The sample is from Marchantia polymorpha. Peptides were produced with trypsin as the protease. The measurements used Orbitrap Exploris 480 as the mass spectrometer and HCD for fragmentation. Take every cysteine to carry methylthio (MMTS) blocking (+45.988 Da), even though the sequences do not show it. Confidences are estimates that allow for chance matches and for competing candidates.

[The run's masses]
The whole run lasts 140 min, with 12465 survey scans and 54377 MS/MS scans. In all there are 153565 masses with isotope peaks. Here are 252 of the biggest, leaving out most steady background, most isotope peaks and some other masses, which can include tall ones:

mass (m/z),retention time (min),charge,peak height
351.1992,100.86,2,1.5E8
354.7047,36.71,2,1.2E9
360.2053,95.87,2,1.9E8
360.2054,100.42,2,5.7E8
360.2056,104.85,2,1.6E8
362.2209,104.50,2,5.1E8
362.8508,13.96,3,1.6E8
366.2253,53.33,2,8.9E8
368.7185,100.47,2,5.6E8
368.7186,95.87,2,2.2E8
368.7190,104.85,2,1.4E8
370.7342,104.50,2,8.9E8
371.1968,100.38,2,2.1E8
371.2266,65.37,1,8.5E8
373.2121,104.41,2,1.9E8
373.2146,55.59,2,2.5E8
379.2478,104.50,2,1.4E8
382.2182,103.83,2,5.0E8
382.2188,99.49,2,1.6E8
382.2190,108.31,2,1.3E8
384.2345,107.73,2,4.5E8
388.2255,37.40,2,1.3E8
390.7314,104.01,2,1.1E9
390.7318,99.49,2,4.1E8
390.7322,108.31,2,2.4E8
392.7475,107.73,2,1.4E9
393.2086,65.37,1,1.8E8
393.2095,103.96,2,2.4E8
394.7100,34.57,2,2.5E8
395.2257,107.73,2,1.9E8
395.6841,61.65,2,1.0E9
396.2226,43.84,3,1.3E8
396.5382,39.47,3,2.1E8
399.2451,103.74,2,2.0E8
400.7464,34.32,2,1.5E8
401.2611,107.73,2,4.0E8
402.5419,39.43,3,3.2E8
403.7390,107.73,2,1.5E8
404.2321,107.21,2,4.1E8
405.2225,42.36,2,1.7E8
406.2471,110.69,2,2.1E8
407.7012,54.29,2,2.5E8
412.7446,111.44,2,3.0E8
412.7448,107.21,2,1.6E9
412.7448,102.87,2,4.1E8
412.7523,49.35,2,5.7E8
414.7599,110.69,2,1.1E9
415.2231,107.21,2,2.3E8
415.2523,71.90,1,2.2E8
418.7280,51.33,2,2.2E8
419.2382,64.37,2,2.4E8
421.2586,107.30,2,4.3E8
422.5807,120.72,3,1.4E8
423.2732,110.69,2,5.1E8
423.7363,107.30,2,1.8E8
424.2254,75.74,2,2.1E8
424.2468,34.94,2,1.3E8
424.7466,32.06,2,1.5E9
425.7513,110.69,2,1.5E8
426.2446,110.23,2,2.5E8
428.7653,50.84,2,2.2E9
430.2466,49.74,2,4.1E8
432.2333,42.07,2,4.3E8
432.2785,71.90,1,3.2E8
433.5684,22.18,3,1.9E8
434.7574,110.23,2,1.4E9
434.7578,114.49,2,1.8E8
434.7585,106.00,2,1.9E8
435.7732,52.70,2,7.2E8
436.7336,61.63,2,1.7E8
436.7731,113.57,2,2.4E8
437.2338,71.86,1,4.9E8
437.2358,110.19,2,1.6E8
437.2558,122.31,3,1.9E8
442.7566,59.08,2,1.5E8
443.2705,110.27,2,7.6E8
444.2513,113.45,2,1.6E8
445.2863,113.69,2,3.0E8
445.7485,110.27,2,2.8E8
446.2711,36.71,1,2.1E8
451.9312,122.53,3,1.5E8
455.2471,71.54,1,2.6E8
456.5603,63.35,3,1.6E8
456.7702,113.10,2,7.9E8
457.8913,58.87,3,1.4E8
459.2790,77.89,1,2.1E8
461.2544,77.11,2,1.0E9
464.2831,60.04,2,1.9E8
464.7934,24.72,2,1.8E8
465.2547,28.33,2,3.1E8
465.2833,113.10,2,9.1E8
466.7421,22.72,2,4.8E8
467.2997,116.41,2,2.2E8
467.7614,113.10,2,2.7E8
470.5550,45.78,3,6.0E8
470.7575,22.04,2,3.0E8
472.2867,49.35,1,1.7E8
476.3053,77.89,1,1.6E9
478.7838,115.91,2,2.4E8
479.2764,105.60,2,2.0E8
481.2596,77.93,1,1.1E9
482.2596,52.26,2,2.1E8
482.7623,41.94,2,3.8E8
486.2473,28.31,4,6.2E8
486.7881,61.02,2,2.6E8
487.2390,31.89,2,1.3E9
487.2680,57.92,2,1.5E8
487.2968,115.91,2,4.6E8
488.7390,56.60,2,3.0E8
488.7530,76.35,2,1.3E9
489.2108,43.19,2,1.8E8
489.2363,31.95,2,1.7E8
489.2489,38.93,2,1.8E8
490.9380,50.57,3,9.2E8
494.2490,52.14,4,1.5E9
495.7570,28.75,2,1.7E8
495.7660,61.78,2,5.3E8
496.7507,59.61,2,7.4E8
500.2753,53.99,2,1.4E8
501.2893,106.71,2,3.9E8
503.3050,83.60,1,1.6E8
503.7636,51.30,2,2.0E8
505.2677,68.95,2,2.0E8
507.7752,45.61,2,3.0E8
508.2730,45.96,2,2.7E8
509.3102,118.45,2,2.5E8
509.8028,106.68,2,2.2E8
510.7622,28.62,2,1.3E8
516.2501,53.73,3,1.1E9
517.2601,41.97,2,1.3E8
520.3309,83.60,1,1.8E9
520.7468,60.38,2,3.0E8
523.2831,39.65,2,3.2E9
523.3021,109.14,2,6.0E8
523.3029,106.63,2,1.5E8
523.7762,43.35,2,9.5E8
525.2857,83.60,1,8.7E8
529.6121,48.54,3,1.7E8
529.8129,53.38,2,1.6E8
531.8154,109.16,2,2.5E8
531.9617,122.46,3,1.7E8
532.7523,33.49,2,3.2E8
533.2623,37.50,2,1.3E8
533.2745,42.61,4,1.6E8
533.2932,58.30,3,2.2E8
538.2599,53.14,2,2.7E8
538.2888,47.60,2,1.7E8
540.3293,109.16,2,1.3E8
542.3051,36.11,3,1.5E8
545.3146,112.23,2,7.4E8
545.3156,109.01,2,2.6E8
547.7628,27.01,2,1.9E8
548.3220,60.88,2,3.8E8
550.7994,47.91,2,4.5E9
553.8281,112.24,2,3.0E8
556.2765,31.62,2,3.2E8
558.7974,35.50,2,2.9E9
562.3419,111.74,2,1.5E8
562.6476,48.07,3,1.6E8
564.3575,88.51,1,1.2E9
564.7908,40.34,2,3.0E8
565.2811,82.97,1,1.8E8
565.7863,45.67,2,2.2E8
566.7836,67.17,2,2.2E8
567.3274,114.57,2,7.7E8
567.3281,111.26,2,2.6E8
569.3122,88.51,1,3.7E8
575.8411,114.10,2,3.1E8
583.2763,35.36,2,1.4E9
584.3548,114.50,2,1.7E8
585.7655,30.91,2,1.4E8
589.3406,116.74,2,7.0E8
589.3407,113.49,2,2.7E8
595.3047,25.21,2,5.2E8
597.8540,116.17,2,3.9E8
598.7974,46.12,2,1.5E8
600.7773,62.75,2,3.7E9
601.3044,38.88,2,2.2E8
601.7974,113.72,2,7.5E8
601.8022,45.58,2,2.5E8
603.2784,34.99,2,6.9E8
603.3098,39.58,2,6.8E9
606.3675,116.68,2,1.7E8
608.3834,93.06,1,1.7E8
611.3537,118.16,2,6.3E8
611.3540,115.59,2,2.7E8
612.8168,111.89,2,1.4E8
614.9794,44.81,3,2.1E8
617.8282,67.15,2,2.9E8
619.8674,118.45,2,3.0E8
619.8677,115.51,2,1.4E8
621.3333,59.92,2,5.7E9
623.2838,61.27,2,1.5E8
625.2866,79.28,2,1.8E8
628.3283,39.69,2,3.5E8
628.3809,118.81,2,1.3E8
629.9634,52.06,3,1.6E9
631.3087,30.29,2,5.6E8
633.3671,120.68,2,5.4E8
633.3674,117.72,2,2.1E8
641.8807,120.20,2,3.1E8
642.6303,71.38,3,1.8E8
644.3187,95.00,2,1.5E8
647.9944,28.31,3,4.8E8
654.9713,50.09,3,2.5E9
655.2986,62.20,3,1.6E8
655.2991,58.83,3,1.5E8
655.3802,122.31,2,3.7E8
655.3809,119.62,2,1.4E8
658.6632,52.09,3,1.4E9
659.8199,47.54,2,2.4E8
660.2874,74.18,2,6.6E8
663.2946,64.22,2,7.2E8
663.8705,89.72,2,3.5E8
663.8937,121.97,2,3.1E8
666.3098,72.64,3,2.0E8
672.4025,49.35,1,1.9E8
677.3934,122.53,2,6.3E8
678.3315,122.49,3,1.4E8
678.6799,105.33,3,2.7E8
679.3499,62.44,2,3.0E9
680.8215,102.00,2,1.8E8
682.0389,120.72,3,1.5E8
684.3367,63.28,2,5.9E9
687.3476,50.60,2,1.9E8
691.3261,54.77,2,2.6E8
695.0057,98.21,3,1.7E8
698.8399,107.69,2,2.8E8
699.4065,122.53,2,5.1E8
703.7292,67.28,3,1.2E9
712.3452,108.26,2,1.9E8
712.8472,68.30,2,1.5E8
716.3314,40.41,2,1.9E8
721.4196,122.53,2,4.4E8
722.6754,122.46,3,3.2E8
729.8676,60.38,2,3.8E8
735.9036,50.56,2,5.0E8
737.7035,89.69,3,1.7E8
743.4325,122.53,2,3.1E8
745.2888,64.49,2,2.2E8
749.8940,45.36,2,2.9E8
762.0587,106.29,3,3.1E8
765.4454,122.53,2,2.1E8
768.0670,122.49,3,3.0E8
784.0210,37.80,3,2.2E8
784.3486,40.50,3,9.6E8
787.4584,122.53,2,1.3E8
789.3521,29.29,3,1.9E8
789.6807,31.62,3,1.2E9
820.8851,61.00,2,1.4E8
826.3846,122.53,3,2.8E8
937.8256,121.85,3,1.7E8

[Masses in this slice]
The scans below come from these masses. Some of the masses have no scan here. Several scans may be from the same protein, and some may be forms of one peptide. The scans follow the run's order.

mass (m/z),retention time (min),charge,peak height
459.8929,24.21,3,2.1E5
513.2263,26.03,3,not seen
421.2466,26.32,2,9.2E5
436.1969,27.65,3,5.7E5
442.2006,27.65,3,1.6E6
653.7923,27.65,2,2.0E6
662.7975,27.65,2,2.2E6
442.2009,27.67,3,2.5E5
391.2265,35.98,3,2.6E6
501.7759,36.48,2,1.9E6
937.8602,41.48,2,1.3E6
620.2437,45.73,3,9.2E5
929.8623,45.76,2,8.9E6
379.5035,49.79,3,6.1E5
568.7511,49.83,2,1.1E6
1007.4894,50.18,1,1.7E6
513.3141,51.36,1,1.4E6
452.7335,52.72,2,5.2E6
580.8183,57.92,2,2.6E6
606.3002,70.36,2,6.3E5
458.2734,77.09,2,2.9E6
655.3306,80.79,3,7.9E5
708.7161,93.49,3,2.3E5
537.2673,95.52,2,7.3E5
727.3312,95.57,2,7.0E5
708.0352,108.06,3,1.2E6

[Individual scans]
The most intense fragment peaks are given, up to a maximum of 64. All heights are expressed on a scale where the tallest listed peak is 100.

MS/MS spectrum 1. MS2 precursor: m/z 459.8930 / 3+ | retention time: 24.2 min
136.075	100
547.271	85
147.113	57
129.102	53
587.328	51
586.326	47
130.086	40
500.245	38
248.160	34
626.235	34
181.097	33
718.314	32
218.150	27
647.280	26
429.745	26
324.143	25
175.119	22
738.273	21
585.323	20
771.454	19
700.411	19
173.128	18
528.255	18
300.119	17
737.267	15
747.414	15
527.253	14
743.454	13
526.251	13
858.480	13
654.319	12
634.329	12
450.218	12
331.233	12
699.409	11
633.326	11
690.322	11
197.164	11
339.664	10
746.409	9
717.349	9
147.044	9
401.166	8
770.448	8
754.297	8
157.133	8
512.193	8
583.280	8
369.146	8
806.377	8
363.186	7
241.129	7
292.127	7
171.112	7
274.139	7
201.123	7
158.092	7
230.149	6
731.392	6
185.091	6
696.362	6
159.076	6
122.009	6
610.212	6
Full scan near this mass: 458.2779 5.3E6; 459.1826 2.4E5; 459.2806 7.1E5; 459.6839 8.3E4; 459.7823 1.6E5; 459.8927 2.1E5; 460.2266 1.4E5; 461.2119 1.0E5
Matched peaks: y1 +K at 147.113, y2 +T at 248.160, y3 +D at 363.186, y4 +S at 450.218, y5 +P at 547.271, y5++ at 274.139, y7 +AL at 731.392, b6 at 500.245, b7 +M[Oxidation] at 647.280, b7++ at 324.143, b8 +A at 718.314, y1-H2O at 129.102, y1-NH3 at 130.086, y2-H2O at 230.149, b7-CH4SO at 583.280, b8-CH4SO at 654.319, a8 at 690.322, internal PSD at 300.119, internal PSDT at 401.166
Proposed peptides:
1. KADGAGM[Oxidation]ALPSDTK: 99%
Source protein: AP-1 complex subunit gamma (AXG93_684s1310, A0A176W8X5)

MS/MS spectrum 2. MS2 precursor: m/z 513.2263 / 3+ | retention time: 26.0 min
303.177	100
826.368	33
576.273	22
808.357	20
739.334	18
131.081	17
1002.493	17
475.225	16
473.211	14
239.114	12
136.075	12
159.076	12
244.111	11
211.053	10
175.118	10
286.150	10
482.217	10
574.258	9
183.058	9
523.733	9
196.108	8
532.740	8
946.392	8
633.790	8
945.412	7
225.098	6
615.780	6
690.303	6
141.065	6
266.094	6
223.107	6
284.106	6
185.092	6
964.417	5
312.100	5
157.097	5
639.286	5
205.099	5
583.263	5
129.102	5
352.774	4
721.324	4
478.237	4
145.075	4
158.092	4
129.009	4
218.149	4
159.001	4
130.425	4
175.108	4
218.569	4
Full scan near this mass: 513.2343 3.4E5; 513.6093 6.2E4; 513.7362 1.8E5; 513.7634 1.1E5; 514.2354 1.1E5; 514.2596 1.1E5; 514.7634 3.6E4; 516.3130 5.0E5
Matched peaks: none made
Proposed peptides: no reliable match

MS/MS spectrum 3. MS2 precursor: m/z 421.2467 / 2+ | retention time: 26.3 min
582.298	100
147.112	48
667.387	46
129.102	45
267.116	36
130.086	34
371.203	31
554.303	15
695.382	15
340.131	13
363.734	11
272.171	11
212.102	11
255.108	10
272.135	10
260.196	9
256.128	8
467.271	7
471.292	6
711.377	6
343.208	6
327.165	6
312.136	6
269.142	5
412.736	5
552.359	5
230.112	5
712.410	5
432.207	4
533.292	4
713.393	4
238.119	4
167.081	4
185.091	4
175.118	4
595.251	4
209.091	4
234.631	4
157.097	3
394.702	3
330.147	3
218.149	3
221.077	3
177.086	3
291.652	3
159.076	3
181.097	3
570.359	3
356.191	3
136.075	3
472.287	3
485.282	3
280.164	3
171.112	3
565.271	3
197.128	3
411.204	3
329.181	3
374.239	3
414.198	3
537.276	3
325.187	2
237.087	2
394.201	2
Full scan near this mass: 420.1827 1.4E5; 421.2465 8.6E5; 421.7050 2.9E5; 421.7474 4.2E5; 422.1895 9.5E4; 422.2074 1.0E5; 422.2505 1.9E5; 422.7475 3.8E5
Matched peaks: y1 +K at 147.112, y2 +I at 260.196, y3 +N at 374.239, y4 +P at 471.292, y5 +V at 570.359, y6++ +R at 363.734, b2 +DR at 272.135, b3 +V at 371.203, b4++ +P at 234.631, b5 +N at 582.298, b5++ at 291.652, b6 +I at 695.382, y1-H2O at 129.102, y1-NH3 at 130.086, b2-NH3 at 255.108, b5-NH3 at 565.271, a3 at 343.208, a5 at 554.303, a6 at 667.387, precursor-NH3++ at 412.736, internal VP at 197.128, internal PN at 212.102, internal PNI at 325.187, internal RVPN at 467.271
Proposed peptides:
1. DRVPNIK: 99%
Source protein: Phosphatase PP2A regulatory subunit A/Splicing factor 3B subunit 1-like HEAT repeat domain-containing protein (AXG93_4019s1070, A0A176WKD2)

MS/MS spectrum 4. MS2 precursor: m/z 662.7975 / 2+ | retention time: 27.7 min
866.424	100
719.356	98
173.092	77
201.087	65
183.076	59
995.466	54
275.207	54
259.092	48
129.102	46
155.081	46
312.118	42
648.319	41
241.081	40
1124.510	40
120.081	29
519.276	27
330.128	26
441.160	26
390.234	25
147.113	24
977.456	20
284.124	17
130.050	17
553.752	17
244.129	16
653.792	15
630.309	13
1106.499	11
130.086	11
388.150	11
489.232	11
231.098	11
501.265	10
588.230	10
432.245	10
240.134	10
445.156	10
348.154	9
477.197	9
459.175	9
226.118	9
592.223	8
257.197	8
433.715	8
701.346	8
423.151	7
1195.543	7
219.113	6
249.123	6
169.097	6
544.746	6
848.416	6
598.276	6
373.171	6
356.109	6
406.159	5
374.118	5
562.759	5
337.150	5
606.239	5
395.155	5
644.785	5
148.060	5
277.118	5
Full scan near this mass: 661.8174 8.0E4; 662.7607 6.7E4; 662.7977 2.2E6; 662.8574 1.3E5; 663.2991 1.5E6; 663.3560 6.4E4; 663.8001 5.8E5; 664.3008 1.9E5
Matched peaks: y1 +K at 147.113, y2 +K at 275.207, y3 +D at 390.234, y4 +E at 519.276, y5 +E at 648.319, y6 +A at 719.356, y7 +F at 866.424, y7++ at 433.715, y8 +E at 995.466, y9 +E at 1124.510, y9++ at 562.759, y10 +A at 1195.543, y10++ at 598.276, b2 +EA at 201.087, b3 +E at 330.128, b4 +E at 459.175, b5 +F at 606.239, y1-H2O at 129.102, y1-NH3 at 130.086, y2-H2O at 257.197, y4-H2O at 501.265, y5-H2O at 630.309, y6-H2O at 701.346, y7-H2O at 848.416, y8-H2O at 977.456, y8-H2O++ at 489.232, y9-H2O at 1106.499, y9-H2O++ at 553.752, b2-H2O at 183.076, b3-H2O at 312.118, b4-H2O at 441.160, b5-H2O at 588.230, a2 at 173.092, precursor-H2O++ at 653.792, internal FA at 219.113, internal EE-CO at 231.098, internal EE-H2O at 241.081, internal DK at 244.129, internal EF-CO at 249.123, internal EE at 259.092, internal EF at 277.118, internal EFA at 348.154, internal EED-H2O at 356.109, internal EDK at 373.171, internal EED at 374.118, internal EEF-H2O at 388.150, internal EEF at 406.159, internal AEED at 445.156, internal AEEF at 477.197, imm. F at 120.081
Proposed peptides:
1. EAEEFAEEDKK: 99%
Source protein: Uncharacterized protein (AXG93_4324s1140, A0A176VZV9)

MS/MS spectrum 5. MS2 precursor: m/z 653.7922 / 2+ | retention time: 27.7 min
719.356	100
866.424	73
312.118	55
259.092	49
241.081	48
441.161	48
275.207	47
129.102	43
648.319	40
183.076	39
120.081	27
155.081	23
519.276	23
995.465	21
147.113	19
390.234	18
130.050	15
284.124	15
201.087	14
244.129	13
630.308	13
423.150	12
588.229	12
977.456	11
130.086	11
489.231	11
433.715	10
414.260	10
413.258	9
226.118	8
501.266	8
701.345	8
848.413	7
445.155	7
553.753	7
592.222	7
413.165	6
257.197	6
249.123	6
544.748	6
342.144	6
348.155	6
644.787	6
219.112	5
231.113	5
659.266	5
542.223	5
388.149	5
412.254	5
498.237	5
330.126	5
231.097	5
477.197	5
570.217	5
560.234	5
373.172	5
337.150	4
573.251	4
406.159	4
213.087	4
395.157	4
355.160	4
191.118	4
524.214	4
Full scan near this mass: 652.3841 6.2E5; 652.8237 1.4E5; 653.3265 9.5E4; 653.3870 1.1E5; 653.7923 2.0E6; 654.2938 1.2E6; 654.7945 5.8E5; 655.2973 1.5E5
Against scan 4, this peptide measures about 18.01 Da lighter. The peaks in common include scan 4's y2, y3, y4, y5, y6, y7, y7++ and y8. Moved by the same mass, divided by the ion's charge: that scan's b3 to 312.118, b4 to 441.161, b5 to 588.229, y9++ to 553.753.
Matched peaks: y1 +K at 147.113, y2 +K at 275.207, y3 +D at 390.234, y4 +E at 519.276, y5 +E at 648.319, y6 +A at 719.356, y7 +F at 866.424, y7++ at 433.715, y8 +E at 995.465, y8++ at 498.237, y9++ +E[Dehydrated] at 553.753, b2 +EA at 201.087, b3 +E[Dehydrated] at 312.118, b4 +E at 441.161, b5 +F at 588.229, b6 +A at 659.266, y1-H2O at 129.102, y1-NH3 at 130.086, y2-H2O at 257.197, y4-H2O at 501.266, y5-H2O at 630.308, y6-H2O at 701.345, y7-H2O at 848.413, y8-H2O at 977.456, y8-H2O++ at 489.231, y9-H2O++ at 544.748, b2-H2O at 183.076, b4-H2O at 423.150, b5-H2O at 570.217, a3 at 284.124, a4 at 413.165, a5 at 560.234, precursor-H2O++ at 644.787, internal FA-CO at 191.118, internal E[Dehydrated]E-CO at 213.087, internal FA at 219.112, internal EE-CO at 231.097, internal E[Dehydrated]E at 241.081, internal DK at 244.129, internal EE at 259.092, internal AEE at 330.126, internal EFA at 348.155, internal EDK-H2O at 355.160, internal EDK at 373.172, internal E[Dehydrated]EF at 388.149, internal AEED at 445.155, internal EFAE at 477.197, imm. F at 120.081
Proposed peptides:
1. EAE[Dehydrated]EFAEEDKK: 85%
2. EAEE[Dehydrated]FAEEDKK: 5%
The fragments leave the site open.
Source protein: Uncharacterized protein (AXG93_4324s1140, A0A176VZV9)

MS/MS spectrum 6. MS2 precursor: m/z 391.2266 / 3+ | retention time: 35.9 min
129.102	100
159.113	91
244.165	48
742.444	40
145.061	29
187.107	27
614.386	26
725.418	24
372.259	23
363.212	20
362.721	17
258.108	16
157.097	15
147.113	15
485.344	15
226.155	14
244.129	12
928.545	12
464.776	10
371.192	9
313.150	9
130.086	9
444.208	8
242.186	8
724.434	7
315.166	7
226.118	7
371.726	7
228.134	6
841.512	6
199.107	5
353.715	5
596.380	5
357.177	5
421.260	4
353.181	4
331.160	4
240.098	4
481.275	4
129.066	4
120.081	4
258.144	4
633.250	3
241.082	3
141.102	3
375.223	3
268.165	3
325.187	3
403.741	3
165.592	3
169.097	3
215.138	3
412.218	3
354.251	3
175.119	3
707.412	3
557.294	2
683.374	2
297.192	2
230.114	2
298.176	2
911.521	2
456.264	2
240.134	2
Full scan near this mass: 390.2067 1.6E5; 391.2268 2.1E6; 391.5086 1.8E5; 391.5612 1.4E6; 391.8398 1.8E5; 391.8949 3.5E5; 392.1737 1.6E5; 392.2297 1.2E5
Matched peaks: y1 +K at 147.113, y2 +P at 244.165, y3 +K at 372.259, y4 +I at 485.344, y5 +E at 614.386, y6 +Q at 742.444, y6++ at 371.726, y7 +V at 841.512, y7++ at 421.260, y8 +S at 928.545, y8++ at 464.776, b2 +SG at 145.061, b3 +V at 244.129, b4 +S at 331.160, y1-H2O at 129.102, y1-NH3 at 130.086, y2-H2O at 226.155, y3-H2O at 354.251, y5-H2O at 596.380, y6-H2O at 724.434, y6-NH3 at 725.418, y6-H2O++ at 362.721, y6-NH3++ at 363.212, y8-NH3 at 911.521, y8-NH3++ at 456.264, b3-H2O at 226.118, b4-H2O at 313.150, b5-H2O at 412.218, internal GV at 157.097, internal VS-CO at 159.113, internal VS-H2O at 169.097, internal VS at 187.107, internal VQ at 228.134, internal QE-CO at 230.114, internal QE-H2O at 240.098, internal IK at 242.186, internal QE at 258.108, internal SVQ at 315.166, internal QEI-H2O at 353.181, internal VQE at 357.177, internal QEI at 371.192, internal SVQE at 444.208
Proposed peptides:
1. SGVSVQEIKPK: 99%
Source protein: indole-3-pyruvate monooxygenase (Mp_6g01420, A0AAF6BME2)

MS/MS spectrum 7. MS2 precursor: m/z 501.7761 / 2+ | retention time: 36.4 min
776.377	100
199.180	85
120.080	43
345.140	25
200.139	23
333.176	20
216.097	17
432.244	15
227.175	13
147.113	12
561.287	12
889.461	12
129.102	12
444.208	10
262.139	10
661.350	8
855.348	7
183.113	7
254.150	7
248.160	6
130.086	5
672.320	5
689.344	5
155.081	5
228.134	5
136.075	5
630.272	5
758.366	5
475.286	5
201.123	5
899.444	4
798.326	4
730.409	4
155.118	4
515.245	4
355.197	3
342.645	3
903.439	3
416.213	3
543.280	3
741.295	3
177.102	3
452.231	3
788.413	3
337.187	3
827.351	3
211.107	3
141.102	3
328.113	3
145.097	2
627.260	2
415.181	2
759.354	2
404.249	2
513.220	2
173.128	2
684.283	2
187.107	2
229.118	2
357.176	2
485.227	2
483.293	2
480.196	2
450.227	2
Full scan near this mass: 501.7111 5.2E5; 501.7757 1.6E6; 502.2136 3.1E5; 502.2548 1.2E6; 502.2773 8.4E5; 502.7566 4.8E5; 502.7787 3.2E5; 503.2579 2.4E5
Matched peaks: y1 +K at 147.113, y2 +D at 262.139, y3 +A at 333.176, y4 +V at 432.244, y5 +E at 561.287, y6 +Q at 689.344, y7 +S at 776.377, y8 +I at 889.461, b2 +LI at 227.175, y1-H2O at 129.102, y1-NH3 at 130.086, y5-H2O at 543.280, y6-NH3 at 672.320, y7-H2O at 758.366, y7-NH3 at 759.354, a2 at 199.180, internal IS-CO at 173.128, internal IS-H2O at 183.113, internal IS at 201.123, internal EV-H2O at 211.107, internal SQ at 216.097, internal EV at 229.118, internal SQE at 345.140, internal QEV at 357.176, internal EVAD at 415.181, internal SQEV at 444.208
Proposed peptides:
1. LISQEVADK: 99%
Source protein: indole-3-pyruvate monooxygenase (Mp_6g01420, A0AAF6BME2)

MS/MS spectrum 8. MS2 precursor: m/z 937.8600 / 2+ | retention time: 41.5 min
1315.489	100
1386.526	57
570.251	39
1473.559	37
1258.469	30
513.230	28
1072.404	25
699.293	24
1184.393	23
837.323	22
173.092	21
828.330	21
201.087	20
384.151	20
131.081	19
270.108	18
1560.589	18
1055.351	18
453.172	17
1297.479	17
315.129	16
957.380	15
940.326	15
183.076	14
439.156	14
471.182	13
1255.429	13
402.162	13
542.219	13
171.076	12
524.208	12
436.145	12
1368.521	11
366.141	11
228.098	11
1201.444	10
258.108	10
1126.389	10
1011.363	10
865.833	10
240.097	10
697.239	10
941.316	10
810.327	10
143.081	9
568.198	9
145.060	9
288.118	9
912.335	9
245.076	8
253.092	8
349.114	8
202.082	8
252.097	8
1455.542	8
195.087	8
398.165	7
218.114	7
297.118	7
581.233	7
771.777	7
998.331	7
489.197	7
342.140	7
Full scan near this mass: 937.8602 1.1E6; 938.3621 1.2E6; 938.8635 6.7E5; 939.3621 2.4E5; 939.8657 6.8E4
Matched peaks: y4 at 513.230, y5 +G at 570.251, y6 +E at 699.293, y7 +E at 828.330, y8 +E at 957.380, y9 +D at 1072.404, y10 +E at 1201.444, y11 +G at 1258.469, y12 +G at 1315.489, y13 +A at 1386.526, y14 +S at 1473.559, y15 +S at 1560.589, y16++ +P[Oxidation] at 837.323, y17++ +G at 865.833, b2 +SG at 145.060, b3 +G at 202.082, b4 +P[Oxidation] at 315.129, b5 +S at 402.162, b6 +S at 489.197, y7-H2O at 810.327, y12-H2O at 1297.479, y13-H2O at 1368.521, y14-H2O at 1455.542, b4-H2O at 297.118, b5-H2O at 384.151, b6-H2O at 471.182, b7-H2O at 542.219, internal GP[Oxidation]-CO at 143.081, internal GP[Oxidation] at 171.076, internal P[Oxidation]S-CO at 173.092, internal P[Oxidation]S-H2O at 183.076, internal GH at 195.087, internal P[Oxidation]S at 201.087, internal GGP[Oxidation] at 228.098, internal GP[Oxidation]S-H2O at 240.097, internal ED at 245.076, internal HD at 253.092, internal GP[Oxidation]S at 258.108, internal P[Oxidation]SS-H2O at 270.108, internal P[Oxidation]SS at 288.118, internal EGHD at 439.156, internal EEGH at 453.172
Proposed peptides:
1. SGGP[Oxidation]SSAGGEDEEEGHDEL: 90%
Source protein: Uncharacterized protein (AXG93_4324s1140, A0A176VZV9)

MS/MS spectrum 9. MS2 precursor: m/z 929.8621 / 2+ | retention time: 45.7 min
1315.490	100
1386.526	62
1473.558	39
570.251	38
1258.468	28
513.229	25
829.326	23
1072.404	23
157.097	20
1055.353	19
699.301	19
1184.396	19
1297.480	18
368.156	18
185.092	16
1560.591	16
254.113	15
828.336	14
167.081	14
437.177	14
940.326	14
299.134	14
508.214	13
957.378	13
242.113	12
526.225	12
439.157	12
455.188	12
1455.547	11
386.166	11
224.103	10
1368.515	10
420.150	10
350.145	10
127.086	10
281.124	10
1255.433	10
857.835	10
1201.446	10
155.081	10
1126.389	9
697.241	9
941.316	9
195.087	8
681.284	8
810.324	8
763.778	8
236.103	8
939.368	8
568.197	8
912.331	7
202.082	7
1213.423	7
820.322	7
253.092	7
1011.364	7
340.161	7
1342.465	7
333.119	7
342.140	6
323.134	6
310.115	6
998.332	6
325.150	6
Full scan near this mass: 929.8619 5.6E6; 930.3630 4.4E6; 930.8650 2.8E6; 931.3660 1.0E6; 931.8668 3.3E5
Relative to scan 8, the neutral mass is about 16.00 Da lighter. Recurring here: that scan's y8, y9, y10, y11, y12, y13, y14 and y15. Moved by the same mass, divided by the ion's charge: scan 8's b4 to 299.134, b5 to 386.166, y16++ to 829.326, y17++ to 857.835.
Matched peaks: y4 at 513.229, y5 +G at 570.251, y7 +EE at 828.336, y8 +E at 957.378, y9 +D at 1072.404, y10 +E at 1201.446, y11 +G at 1258.468, y12 +G at 1315.490, y13 +A at 1386.526, y14 +S at 1473.558, y15 +S at 1560.591, y16++ +P at 829.326, y17++ +G at 857.835, b3 +SGG at 202.082, b4 +P at 299.134, b5 +S at 386.166, y6-H2O at 681.284, y7-H2O at 810.324, y8-H2O at 939.368, y12-H2O at 1297.480, y13-H2O at 1368.515, y14-H2O at 1455.547, y16-H2O++ at 820.322, b4-H2O at 281.124, b5-H2O at 368.156, b6-H2O at 455.188, b7-H2O at 526.225, internal GP-CO at 127.086, internal GP at 155.081, internal PS-CO at 157.097, internal PS-H2O at 167.081, internal PS at 185.092, internal GH at 195.087, internal GPS-H2O at 224.103, internal GPS at 242.113, internal HD at 253.092, internal GHD at 310.115, internal EGHD at 439.157
Proposed peptides:
1. SGGPSSAGGEDEEEGHDEL: 99%
Source protein: Uncharacterized protein (AXG93_4324s1140, A0A176VZV9)

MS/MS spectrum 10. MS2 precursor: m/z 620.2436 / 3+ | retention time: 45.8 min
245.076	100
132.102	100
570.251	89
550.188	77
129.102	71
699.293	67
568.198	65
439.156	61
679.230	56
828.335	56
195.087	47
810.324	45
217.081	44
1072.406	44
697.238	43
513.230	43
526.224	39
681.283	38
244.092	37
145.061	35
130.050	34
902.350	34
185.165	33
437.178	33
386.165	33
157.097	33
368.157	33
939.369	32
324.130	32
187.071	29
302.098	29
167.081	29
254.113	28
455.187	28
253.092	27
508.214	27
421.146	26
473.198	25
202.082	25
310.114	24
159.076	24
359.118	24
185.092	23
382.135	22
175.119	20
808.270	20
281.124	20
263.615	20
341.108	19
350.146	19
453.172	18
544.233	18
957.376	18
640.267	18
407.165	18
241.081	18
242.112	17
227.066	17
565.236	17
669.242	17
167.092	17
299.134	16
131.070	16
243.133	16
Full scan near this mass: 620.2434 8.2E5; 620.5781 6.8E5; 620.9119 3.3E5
The same neutral mass as scan 9, at another charge and at about the same time. The peaks in common include that scan's b3, b4, b5, y4, y5, y7, y8 and y9.
Matched peaks: y1 +L at 132.102, y4 +HDE at 513.230, y5 +G at 570.251, y6 +E at 699.293, y7 +E at 828.335, y8 +E at 957.376, y9 +D at 1072.406, b2 +SG at 145.061, b3 +G at 202.082, b4 +P at 299.134, b5 +S at 386.165, b6 +S at 473.198, b7 +A at 544.233, b11 at 902.350, y2-H2O at 243.133, y6-H2O at 681.283, y7-H2O at 810.324, y8-H2O at 939.369, b4-H2O at 281.124, b5-H2O at 368.157, b6-H2O at 455.187, b7-H2O at 526.224, b9-H2O at 640.267, internal PS-CO at 157.097, internal SA at 159.076, internal PS-H2O at 167.081, internal GH-CO at 167.092, internal PS at 185.092, internal GE at 187.071, internal GH at 195.087, internal ED-CO at 217.081, internal ED-H2O at 227.066, internal GPS at 242.112, internal GGE at 244.092, internal ED at 245.076, internal HD at 253.092, internal GED at 302.098, internal GHD at 310.114, internal EGH at 324.130, internal GGED at 359.118, internal HDE at 382.135, internal EGHD at 439.156, internal EEGH at 453.172
Proposed peptides:
1. SGGPSSAGGEDEEEGHDEL: 99%
Source protein: Uncharacterized protein (AXG93_4324s1140, A0A176VZV9)

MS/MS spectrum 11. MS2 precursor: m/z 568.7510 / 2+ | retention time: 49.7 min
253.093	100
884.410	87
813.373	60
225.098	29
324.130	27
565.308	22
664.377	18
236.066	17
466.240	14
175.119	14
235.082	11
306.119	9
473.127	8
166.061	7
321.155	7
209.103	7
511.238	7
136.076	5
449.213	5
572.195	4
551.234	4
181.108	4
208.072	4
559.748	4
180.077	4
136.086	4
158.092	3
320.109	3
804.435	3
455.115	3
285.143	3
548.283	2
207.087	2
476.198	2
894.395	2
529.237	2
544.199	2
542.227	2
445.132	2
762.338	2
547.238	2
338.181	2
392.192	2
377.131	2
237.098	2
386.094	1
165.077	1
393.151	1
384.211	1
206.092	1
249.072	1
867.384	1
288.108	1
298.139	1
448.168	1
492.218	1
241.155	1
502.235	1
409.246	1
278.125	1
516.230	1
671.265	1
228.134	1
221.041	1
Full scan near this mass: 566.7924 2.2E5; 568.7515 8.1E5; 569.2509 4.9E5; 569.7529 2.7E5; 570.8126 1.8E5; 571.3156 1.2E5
Matched peaks: y1 +R at 175.119, y2 +Y at 338.181, y4 +GA at 466.240, y5 +V at 565.308, y6 +V at 664.377, y7 +C at 813.373, y8 +A at 884.410, y9++ +H at 511.238, b2 +DH at 253.093, b3 +A at 324.130, b4 +C at 473.127, b5 +V at 572.195, b6 +V at 671.265, y1-NH3 at 158.092, y2-NH3 at 321.155, y3-NH3 at 392.192, y4-NH3 at 449.213, y5-NH3 at 548.283, y8-NH3 at 867.384, b2-H2O at 235.082, b3-H2O at 306.119, b4-H2O at 455.115, a2 at 225.098, a4 at 445.132, a5 at 544.199, precursor-H2O++ at 559.748, internal HA-CO at 181.108, internal HA at 209.103, internal AC at 221.041, internal VGA at 228.134, internal CV at 249.072, internal ACV at 320.109, imm. Y at 136.076
Proposed peptides:
1. DHACVVGAYR: 99%
Source protein: rRNA 2'-O-methyltransferase fibrillarin (AXG93_3256s1430, A0A176VMA2)

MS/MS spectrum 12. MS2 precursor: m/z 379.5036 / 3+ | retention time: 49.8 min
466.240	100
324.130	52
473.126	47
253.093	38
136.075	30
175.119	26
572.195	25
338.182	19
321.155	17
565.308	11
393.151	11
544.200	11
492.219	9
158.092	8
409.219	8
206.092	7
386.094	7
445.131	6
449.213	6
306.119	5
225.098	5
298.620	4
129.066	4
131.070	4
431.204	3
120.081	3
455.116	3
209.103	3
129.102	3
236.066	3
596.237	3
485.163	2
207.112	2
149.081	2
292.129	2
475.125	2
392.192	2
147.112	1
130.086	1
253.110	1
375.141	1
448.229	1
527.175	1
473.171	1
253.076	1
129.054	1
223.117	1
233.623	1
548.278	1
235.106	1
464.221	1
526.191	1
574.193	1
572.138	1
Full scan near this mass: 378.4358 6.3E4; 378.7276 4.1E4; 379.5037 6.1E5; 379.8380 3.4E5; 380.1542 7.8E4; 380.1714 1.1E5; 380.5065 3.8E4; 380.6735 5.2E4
The same neutral mass as scan 11, in a different charge state and at about the same time. Shared peaks include scan 11's b2, b3, b4, b5, y1, y2, y4 and y5.
Matched peaks: y1 +R at 175.119, y2 +Y at 338.182, y3 +A at 409.219, y4 +G at 466.240, y4++ at 233.623, y5 +V at 565.308, b2 +DH at 253.093, b3 +A at 324.130, b4 +C at 473.126, b5 +V at 572.195, y1-NH3 at 158.092, y2-NH3 at 321.155, y3-NH3 at 392.192, y4-H2O at 448.229, y4-NH3 at 449.213, y5-NH3 at 548.278, b3-H2O at 306.119, b4-H2O at 455.116, a2 at 225.098, a4 at 445.131, a5 at 544.200, internal GA at 129.066, internal AY-CO at 207.112, internal HA at 209.103, internal AY at 235.106, internal GAY at 292.129, imm. Y at 136.075
Proposed peptides:
1. DHACVVGAYR: 99%
Source protein: rRNA 2'-O-methyltransferase fibrillarin (AXG93_3256s1430, A0A176VMA2)

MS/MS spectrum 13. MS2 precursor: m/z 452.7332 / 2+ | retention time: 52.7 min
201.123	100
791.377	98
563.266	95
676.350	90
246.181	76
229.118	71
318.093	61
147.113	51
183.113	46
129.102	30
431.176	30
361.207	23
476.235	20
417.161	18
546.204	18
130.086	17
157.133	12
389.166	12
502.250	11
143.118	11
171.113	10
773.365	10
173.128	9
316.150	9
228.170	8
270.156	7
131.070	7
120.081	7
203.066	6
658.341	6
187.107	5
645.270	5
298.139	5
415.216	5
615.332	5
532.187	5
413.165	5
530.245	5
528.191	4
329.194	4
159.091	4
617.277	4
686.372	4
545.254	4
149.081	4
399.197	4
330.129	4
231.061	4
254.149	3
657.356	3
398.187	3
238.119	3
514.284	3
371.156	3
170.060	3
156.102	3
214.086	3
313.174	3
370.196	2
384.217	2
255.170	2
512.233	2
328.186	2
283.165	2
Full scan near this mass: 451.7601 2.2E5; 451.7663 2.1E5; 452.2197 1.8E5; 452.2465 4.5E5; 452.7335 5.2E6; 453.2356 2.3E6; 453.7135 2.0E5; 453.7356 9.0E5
Matched peaks: y1 +K at 147.113, y2 +V at 246.181, y3 +D at 361.207, y4 +D at 476.235, y5 +S at 563.266, y6 +I at 676.350, y7 +D at 791.377, b2 +LD at 229.118, y1-H2O at 129.102, y1-NH3 at 130.086, y2-H2O at 228.170, y5-H2O at 545.254, y6-H2O at 658.341, y7-H2O at 773.365, a2 at 201.123, internal SD at 203.066, internal DD at 231.061, internal DIS-H2O at 298.139, internal DIS at 316.150, internal SDD at 318.093, internal DDV at 330.129, internal SDDV at 417.161, internal DISD at 431.176
Proposed peptides:
1. LDISDDVK: 99%
Source protein: Phosphoribulokinase (AXG93_4225s1160, A0A176WTE0)

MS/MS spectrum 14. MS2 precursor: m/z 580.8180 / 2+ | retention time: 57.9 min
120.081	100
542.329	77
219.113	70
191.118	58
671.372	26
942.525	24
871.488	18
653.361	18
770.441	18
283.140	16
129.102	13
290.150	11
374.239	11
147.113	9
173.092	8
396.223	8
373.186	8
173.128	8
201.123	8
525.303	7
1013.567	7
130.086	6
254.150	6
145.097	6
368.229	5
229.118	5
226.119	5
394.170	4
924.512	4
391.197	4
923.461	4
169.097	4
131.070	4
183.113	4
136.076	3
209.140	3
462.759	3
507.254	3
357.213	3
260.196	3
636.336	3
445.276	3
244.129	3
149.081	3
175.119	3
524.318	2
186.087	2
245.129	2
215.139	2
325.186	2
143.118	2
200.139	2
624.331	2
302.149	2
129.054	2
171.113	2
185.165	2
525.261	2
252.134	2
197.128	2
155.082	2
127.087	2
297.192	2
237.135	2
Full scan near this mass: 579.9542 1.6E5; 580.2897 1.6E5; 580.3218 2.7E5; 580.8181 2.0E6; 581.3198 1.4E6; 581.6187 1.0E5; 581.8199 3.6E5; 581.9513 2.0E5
Matched peaks: y1 +K at 147.113, y2 +L at 260.196, y3 +N at 374.239, y4 +A at 445.276, y5 +P at 542.329, y6 +E at 671.372, y7 +V at 770.441, y8 +T at 871.488, y9 +A at 942.525, y10 +A at 1013.567, b2 +FA at 219.113, b3 +A at 290.150, b4 +T at 391.197, y1-H2O at 129.102, y1-NH3 at 130.086, y3-NH3 at 357.213, y5-NH3 at 525.303, y6-H2O at 653.361, y9-H2O at 924.512, y9-H2O++ at 462.759, b4-H2O at 373.186, a2 at 191.118, internal AT-CO at 145.097, internal AT-H2O at 155.082, internal PA at 169.097, internal AT at 173.092, internal TV-CO at 173.128, internal TV-H2O at 183.113, internal AN at 186.087, internal TV at 201.123, internal AAT-H2O at 226.119, internal VE at 229.118, internal AAT at 244.129, internal PAN at 283.140, internal PANL at 396.223, imm. F at 120.081
Proposed peptides:
1. FAATVEPANLK: 99%
Source protein: Phosphatase PP2A regulatory subunit A/Splicing factor 3B subunit 1-like HEAT repeat domain-containing protein (AXG93_4019s1070, A0A176WKD2)

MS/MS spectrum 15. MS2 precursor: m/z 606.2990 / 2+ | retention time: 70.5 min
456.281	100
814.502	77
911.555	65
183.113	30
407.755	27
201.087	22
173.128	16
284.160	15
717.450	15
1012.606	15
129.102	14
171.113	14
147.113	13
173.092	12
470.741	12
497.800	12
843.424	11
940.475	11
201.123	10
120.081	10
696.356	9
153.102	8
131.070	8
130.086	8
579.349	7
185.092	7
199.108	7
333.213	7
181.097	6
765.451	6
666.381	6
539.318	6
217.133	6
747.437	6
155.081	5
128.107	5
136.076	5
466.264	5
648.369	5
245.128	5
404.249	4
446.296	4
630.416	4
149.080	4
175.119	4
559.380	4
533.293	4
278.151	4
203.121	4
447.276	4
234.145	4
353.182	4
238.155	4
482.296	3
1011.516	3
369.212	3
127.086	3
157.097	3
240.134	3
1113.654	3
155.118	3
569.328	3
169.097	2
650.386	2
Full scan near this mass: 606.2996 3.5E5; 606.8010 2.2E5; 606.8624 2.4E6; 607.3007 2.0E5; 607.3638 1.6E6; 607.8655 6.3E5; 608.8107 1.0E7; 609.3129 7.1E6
Matched peaks: y1 +K at 147.113, y2 +S at 234.145, y4 +GL at 404.249, y5 +E at 533.293, y6 +Y at 696.356, y7 +F at 843.424, y8 +P at 940.475, y8++ at 470.741, y9 +A at 1011.516, b2 +AE at 201.087, y1-H2O at 129.102, y1-NH3 at 130.086, a2 at 173.092, imm. F at 120.081, imm. Y at 136.076
Proposed peptides:
1. AEAPFYEGLSK: 99%
Source protein: indole-3-pyruvate monooxygenase (Mp_6g01420, A0AAF6BME2)

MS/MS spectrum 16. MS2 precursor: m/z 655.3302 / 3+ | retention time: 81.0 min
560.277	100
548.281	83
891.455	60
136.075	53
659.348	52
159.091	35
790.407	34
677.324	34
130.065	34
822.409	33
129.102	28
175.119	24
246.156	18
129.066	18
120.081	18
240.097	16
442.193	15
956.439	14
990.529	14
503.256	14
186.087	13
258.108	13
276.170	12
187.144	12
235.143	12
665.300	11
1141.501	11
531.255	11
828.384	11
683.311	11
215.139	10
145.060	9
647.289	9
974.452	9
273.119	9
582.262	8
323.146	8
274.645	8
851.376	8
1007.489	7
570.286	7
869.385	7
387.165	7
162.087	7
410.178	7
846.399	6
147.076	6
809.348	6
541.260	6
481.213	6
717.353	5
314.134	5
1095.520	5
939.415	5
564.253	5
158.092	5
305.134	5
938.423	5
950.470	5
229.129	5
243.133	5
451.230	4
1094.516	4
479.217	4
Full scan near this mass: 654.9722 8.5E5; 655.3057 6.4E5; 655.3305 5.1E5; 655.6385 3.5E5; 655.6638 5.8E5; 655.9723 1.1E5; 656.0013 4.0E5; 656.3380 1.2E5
Matched peaks: y1 +R at 175.119, y3 +FE at 451.230, y4 +P at 548.281, y4++ at 274.645, y5 +E at 677.324, y6 +L at 790.407, y7 +T at 891.455, y8 +V at 990.529, b2 +EQ at 258.108, b6 at 717.353, b7 +E at 846.399, b8 +Q at 974.452, y1-NH3 at 158.092, y4-NH3 at 531.255, b2-H2O at 240.097, b3-H2O at 387.165, b7-H2O at 828.384, b8-H2O at 956.439, b8-NH3++ at 479.217, internal TL-CO at 187.144, internal TL at 215.139, internal LE at 243.133, internal FK at 276.170, internal PSE at 314.134, internal PSEQ at 442.193, internal PSEQV at 541.260, imm. F at 120.081
Proposed peptides:
1. EQFKPSEQVTLEPFER: 99%
Source protein: rRNA 2'-O-methyltransferase fibrillarin (AXG93_3256s1430, A0A176VMA2)

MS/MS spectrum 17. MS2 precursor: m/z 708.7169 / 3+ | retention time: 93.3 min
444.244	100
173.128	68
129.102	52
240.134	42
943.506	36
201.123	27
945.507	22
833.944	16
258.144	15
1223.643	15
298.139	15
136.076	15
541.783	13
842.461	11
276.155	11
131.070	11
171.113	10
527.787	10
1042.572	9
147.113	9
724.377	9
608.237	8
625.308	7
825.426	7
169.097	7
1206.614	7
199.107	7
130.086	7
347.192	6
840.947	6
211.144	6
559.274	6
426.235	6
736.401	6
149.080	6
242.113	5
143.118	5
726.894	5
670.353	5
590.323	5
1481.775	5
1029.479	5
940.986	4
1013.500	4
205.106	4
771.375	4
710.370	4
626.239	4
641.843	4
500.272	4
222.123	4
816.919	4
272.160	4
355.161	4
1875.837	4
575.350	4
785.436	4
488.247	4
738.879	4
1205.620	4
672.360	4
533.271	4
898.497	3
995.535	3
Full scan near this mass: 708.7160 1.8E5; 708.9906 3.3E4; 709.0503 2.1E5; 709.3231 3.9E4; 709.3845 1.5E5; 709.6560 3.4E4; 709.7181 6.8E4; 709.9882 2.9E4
Matched peaks: y1 +K at 147.113, y2 +E at 276.155, y3 +A at 347.192, y4 +P at 444.244, y5 +D at 559.274, y6 +L at 672.360, y7 +L at 785.436, y8 +G at 842.461, y9 +T at 943.506, y10 +V at 1042.572, y11++ +H at 590.323, y15++ at 833.944, b2 +SI at 201.123, b8 at 945.507, b9++ +H at 541.783, b11++ +VT at 641.843, b12++ +G at 670.353, b13++ +L at 726.894, b15++ +LD at 840.947, y1-H2O at 129.102, y1-NH3 at 130.086, y2-H2O at 258.144, y4-H2O at 426.235, y8-NH3 at 825.426, b9-NH3++ at 533.271, a2 at 173.128, internal GL-CO at 143.118, internal PA at 169.097, internal GL at 171.113, internal PI at 211.144, internal TGL at 272.160, internal PAE at 298.139, internal PIYN at 488.247, internal PIYNH at 625.308, internal PIYNHV at 724.377, imm. Y at 136.076
Proposed peptides:
1. SIEKPIYNHVTGLLDPAEK: 99%
Source protein: Phosphoribulokinase (AXG93_4225s1160, A0A176WTE0)

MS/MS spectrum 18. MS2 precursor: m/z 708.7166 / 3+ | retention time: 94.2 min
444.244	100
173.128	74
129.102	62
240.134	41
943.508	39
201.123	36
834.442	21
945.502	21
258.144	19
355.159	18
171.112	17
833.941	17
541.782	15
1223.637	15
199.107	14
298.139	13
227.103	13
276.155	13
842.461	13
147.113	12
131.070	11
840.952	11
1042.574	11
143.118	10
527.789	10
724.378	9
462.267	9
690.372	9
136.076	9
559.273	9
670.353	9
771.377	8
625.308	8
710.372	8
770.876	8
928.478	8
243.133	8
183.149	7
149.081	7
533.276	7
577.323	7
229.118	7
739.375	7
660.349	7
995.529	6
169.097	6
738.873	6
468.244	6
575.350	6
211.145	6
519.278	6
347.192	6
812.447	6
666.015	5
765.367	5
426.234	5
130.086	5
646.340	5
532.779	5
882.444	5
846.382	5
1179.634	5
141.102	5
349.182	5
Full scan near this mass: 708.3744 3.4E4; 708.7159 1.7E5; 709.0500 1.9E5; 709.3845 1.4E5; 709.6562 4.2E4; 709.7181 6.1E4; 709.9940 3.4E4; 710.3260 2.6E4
The same precursor as scan 17. Recurring here: scan 17's y2, y3, y4, y5, y8, y9, y10 and y15++.
Matched peaks: y1 +K at 147.113, y2 +E at 276.155, y3 +A at 347.192, y4 +P at 444.244, y5 +D at 559.273, y8 +GLL at 842.461, y9 +T at 943.508, y10 +V at 1042.574, y11 +H at 1179.634, y15++ at 833.941, b2 +SI at 201.123, b8 at 945.502, b9++ +H at 541.782, b12++ +VTG at 670.353, b15++ +LLD at 840.952, y1-H2O at 129.102, y1-NH3 at 130.086, y2-H2O at 258.144, y4-H2O at 426.234, b8-NH3 at 928.478, b9-H2O++ at 532.779, b9-NH3++ at 533.276, a2 at 173.128, internal PA-CO at 141.102, internal GL-CO at 143.118, internal PA at 169.097, internal GL at 171.112, internal PI-CO at 183.149, internal PI at 211.145, internal LD at 229.118, internal IE at 243.133, internal PAE at 298.139, internal PIYNH at 625.308, internal PIYNHV at 724.378, imm. Y at 136.076, y15++ iso1 at 834.442
Proposed peptides:
1. SIEKPIYNHVTGLLDPAEK: 99%
Source protein: Phosphoribulokinase (AXG93_4225s1160, A0A176WTE0)

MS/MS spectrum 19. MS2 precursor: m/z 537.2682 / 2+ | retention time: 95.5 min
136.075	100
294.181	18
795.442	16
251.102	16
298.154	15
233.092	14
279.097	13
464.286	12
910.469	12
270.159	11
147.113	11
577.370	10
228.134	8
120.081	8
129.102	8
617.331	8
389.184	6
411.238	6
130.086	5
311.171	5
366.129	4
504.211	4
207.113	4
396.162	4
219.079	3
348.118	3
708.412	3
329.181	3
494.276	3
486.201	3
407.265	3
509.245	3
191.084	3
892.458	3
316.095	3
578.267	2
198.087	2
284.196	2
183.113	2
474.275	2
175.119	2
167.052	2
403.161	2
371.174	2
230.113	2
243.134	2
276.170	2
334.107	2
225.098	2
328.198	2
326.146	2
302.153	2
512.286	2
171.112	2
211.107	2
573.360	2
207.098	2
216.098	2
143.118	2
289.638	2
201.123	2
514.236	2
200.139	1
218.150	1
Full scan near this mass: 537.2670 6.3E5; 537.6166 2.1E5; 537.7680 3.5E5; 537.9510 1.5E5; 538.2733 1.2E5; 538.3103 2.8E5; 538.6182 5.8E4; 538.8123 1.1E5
Matched peaks: y1 +K at 147.113, y2 +F at 294.181, y3 +I at 407.265, y4 +G at 464.286, y5 +L at 577.370, y6 +M at 708.412, y7 +S at 795.442, y8 +D at 910.469, b2 +YD at 279.097, b3 +S at 366.129, y1-H2O at 129.102, y1-NH3 at 130.086, y2-H2O at 276.170, y8-H2O at 892.458, b3-H2O at 348.118, a2 at 251.102, internal LG-CO at 143.118, internal LG at 171.112, internal SM-CO at 191.084, internal SM at 219.079, internal LGI at 284.196, internal MLG at 302.153, internal DSM-H2O at 316.095, internal DSM at 334.107, internal SMLG at 389.184, imm. F at 120.081, imm. Y at 136.075
Proposed peptides:
1. YDSMLGIFK: 99%
Source protein: a variant or close relative of Glyceraldehyde-3-phosphate dehydrogenase (AXG93_4577s1050, A0A176W4W7)

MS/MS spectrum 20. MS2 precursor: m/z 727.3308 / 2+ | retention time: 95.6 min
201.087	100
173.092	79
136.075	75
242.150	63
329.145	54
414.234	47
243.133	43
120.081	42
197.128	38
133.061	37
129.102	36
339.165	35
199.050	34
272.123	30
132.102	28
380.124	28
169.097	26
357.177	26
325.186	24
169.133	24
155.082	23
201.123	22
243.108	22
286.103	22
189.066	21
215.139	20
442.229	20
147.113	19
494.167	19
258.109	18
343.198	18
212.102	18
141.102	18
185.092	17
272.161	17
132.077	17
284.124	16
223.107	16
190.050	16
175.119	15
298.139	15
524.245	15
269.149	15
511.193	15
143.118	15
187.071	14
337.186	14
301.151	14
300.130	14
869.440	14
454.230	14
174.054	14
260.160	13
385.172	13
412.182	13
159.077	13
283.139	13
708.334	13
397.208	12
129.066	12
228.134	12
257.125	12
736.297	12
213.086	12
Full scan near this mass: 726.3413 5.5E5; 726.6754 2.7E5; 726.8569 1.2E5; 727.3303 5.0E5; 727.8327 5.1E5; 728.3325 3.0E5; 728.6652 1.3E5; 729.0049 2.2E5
Matched peaks: none made
Proposed peptides: no reliable match

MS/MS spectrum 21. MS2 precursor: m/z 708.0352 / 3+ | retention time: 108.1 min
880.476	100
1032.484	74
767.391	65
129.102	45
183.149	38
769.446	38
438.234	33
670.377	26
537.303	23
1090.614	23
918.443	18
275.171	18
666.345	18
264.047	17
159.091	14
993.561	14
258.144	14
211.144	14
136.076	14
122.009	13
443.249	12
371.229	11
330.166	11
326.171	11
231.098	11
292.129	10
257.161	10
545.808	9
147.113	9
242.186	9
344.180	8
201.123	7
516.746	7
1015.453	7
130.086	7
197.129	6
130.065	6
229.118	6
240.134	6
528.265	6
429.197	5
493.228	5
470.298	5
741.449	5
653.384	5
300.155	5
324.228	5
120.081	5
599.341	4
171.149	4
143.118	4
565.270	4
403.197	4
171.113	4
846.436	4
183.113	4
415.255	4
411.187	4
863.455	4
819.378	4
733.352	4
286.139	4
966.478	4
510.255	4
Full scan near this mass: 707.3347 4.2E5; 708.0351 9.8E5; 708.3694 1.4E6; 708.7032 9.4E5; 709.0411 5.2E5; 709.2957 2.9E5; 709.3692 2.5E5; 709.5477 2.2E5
Matched peaks: y1 +K at 147.113, y2 +Q at 275.171, y3 +Y at 438.234, y4 +V at 537.303, y5 +E at 666.345, y6 +T at 767.391, y7 +I at 880.476, y8 +I at 993.561, y9 +P at 1090.614, y9++ at 545.808, b2 +LK at 242.186, b3 +E at 371.229, b4 +V at 470.298, b5 +E at 599.341, b6 +A at 670.377, b7 +V at 769.446, b8 +C at 918.443, b9 +N at 1032.484, b9++ at 516.746, b10++ +P at 565.270, y1-H2O at 129.102, y1-NH3 at 130.086, y2-H2O at 257.161, y2-NH3 at 258.144, y7-NH3 at 863.455, b9-NH3 at 1015.453, a7 at 741.449, internal AV-CO at 143.118, internal AV at 171.113, internal PI-CO at 183.149, internal EV-CO at 201.123, internal PI at 211.144, internal EV at 229.118, internal TE at 231.098, internal CN at 264.047, internal YQ at 292.129, internal VEA at 300.155, internal PII at 324.228, internal ITE-H2O at 326.171, internal TEV at 330.166, internal ITE at 344.180, internal EVEA at 429.197, internal ITEV at 443.249, internal TEVY at 493.228, internal PIITEV at 653.384, imm. Y at 136.076
Proposed peptides:
1. LKEVEAVCNPIITEVYQK: 99%
Source protein: Uncharacterized protein (AXG93_4324s1140, A0A176VZV9)

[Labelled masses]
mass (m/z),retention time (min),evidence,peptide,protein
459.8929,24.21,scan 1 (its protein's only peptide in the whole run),KADGAGM[Oxidation]ALPSDTK,AP-1 complex subunit gamma (A0A176W8X5) (rests on one peptide)
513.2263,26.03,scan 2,unlabelled,-
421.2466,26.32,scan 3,DRVPNIK,Phosphatase PP2A regulatory subunit A/Splicing factor 3B subunit 1-like HEAT repeat domain-containing protein (A0A176WKD2)
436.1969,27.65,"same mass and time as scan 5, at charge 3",EAE[Dehydrated]EFAEEDKK (site uncertain),Uncharacterized protein (A0A176VZV9)
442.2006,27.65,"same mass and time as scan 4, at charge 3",EAEEFAEEDKK,Uncharacterized protein (A0A176VZV9)
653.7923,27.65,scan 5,EAE[Dehydrated]EFAEEDKK (site uncertain),Uncharacterized protein (A0A176VZV9)
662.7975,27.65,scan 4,EAEEFAEEDKK,Uncharacterized protein (A0A176VZV9)
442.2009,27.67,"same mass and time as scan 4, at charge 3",EAEEFAEEDKK,Uncharacterized protein (A0A176VZV9)
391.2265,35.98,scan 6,SGVSVQEIKPK,indole-3-pyruvate monooxygenase (A0AAF6BME2)
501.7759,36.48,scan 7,LISQEVADK,indole-3-pyruvate monooxygenase (A0AAF6BME2)
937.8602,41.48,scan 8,SGGP[Oxidation]SSAGGEDEEEGHDEL,Uncharacterized protein (A0A176VZV9)
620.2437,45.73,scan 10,SGGPSSAGGEDEEEGHDEL,Uncharacterized protein (A0A176VZV9)
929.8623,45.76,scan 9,SGGPSSAGGEDEEEGHDEL,Uncharacterized protein (A0A176VZV9)
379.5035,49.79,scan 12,DHACVVGAYR,rRNA 2'-O-methyltransferase fibrillarin (A0A176VMA2)
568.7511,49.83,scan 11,DHACVVGAYR,rRNA 2'-O-methyltransferase fibrillarin (A0A176VMA2)
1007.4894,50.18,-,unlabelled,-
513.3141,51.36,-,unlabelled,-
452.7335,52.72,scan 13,LDISDDVK,Phosphoribulokinase (A0A176WTE0)
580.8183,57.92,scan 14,FAATVEPANLK,Phosphatase PP2A regulatory subunit A/Splicing factor 3B subunit 1-like HEAT repeat domain-containing protein (A0A176WKD2)
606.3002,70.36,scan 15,AEAPFYEGLSK,indole-3-pyruvate monooxygenase (A0AAF6BME2)
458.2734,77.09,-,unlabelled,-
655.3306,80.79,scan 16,EQFKPSEQVTLEPFER,rRNA 2'-O-methyltransferase fibrillarin (A0A176VMA2)
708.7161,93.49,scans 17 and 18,SIEKPIYNHVTGLLDPAEK,Phosphoribulokinase (A0A176WTE0)
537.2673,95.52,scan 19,YDSMLGIFK,a variant or close relative of Glyceraldehyde-3-phosphate dehydrogenase (A0A176W4W7)
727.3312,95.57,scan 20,unlabelled,-
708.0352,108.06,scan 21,LKEVEAVCNPIITEVYQK,Uncharacterized protein (A0A176VZV9)

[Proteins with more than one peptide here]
- Scans 3 and 14: 2 peptides of Phosphatase PP2A regulatory subunit A/Splicing factor 3B subunit 1-like HEAT repeat domain-containing protein (AXG93_4019s1070, A0A176WKD2). These scans cover residues 287-297 and 622-628 of its 683 residues.
- Scans 4, 5, 8, 9, 10 and 21: 3 peptides of Uncharacterized protein (AXG93_4324s1140, A0A176VZV9). These scans cover residues 547-557 and 623-659 of its 659 residues.
- Scans 6, 7 and 15: 3 peptides of indole-3-pyruvate monooxygenase (Mp_6g01420, A0AAF6BME2). These scans cover residues 430-440, 484-494 and 525-533 of its 608 residues.
- Scans 11, 12 and 16: 2 peptides of rRNA 2'-O-methyltransferase fibrillarin (AXG93_3256s1430, A0A176VMA2). These scans cover residues 278-303 of its 312 residues.
- Scans 13, 17 and 18: 2 peptides of Phosphoribulokinase (AXG93_4225s1160, A0A176WTE0). These scans cover residues 184-202 and 232-239 of its 437 residues.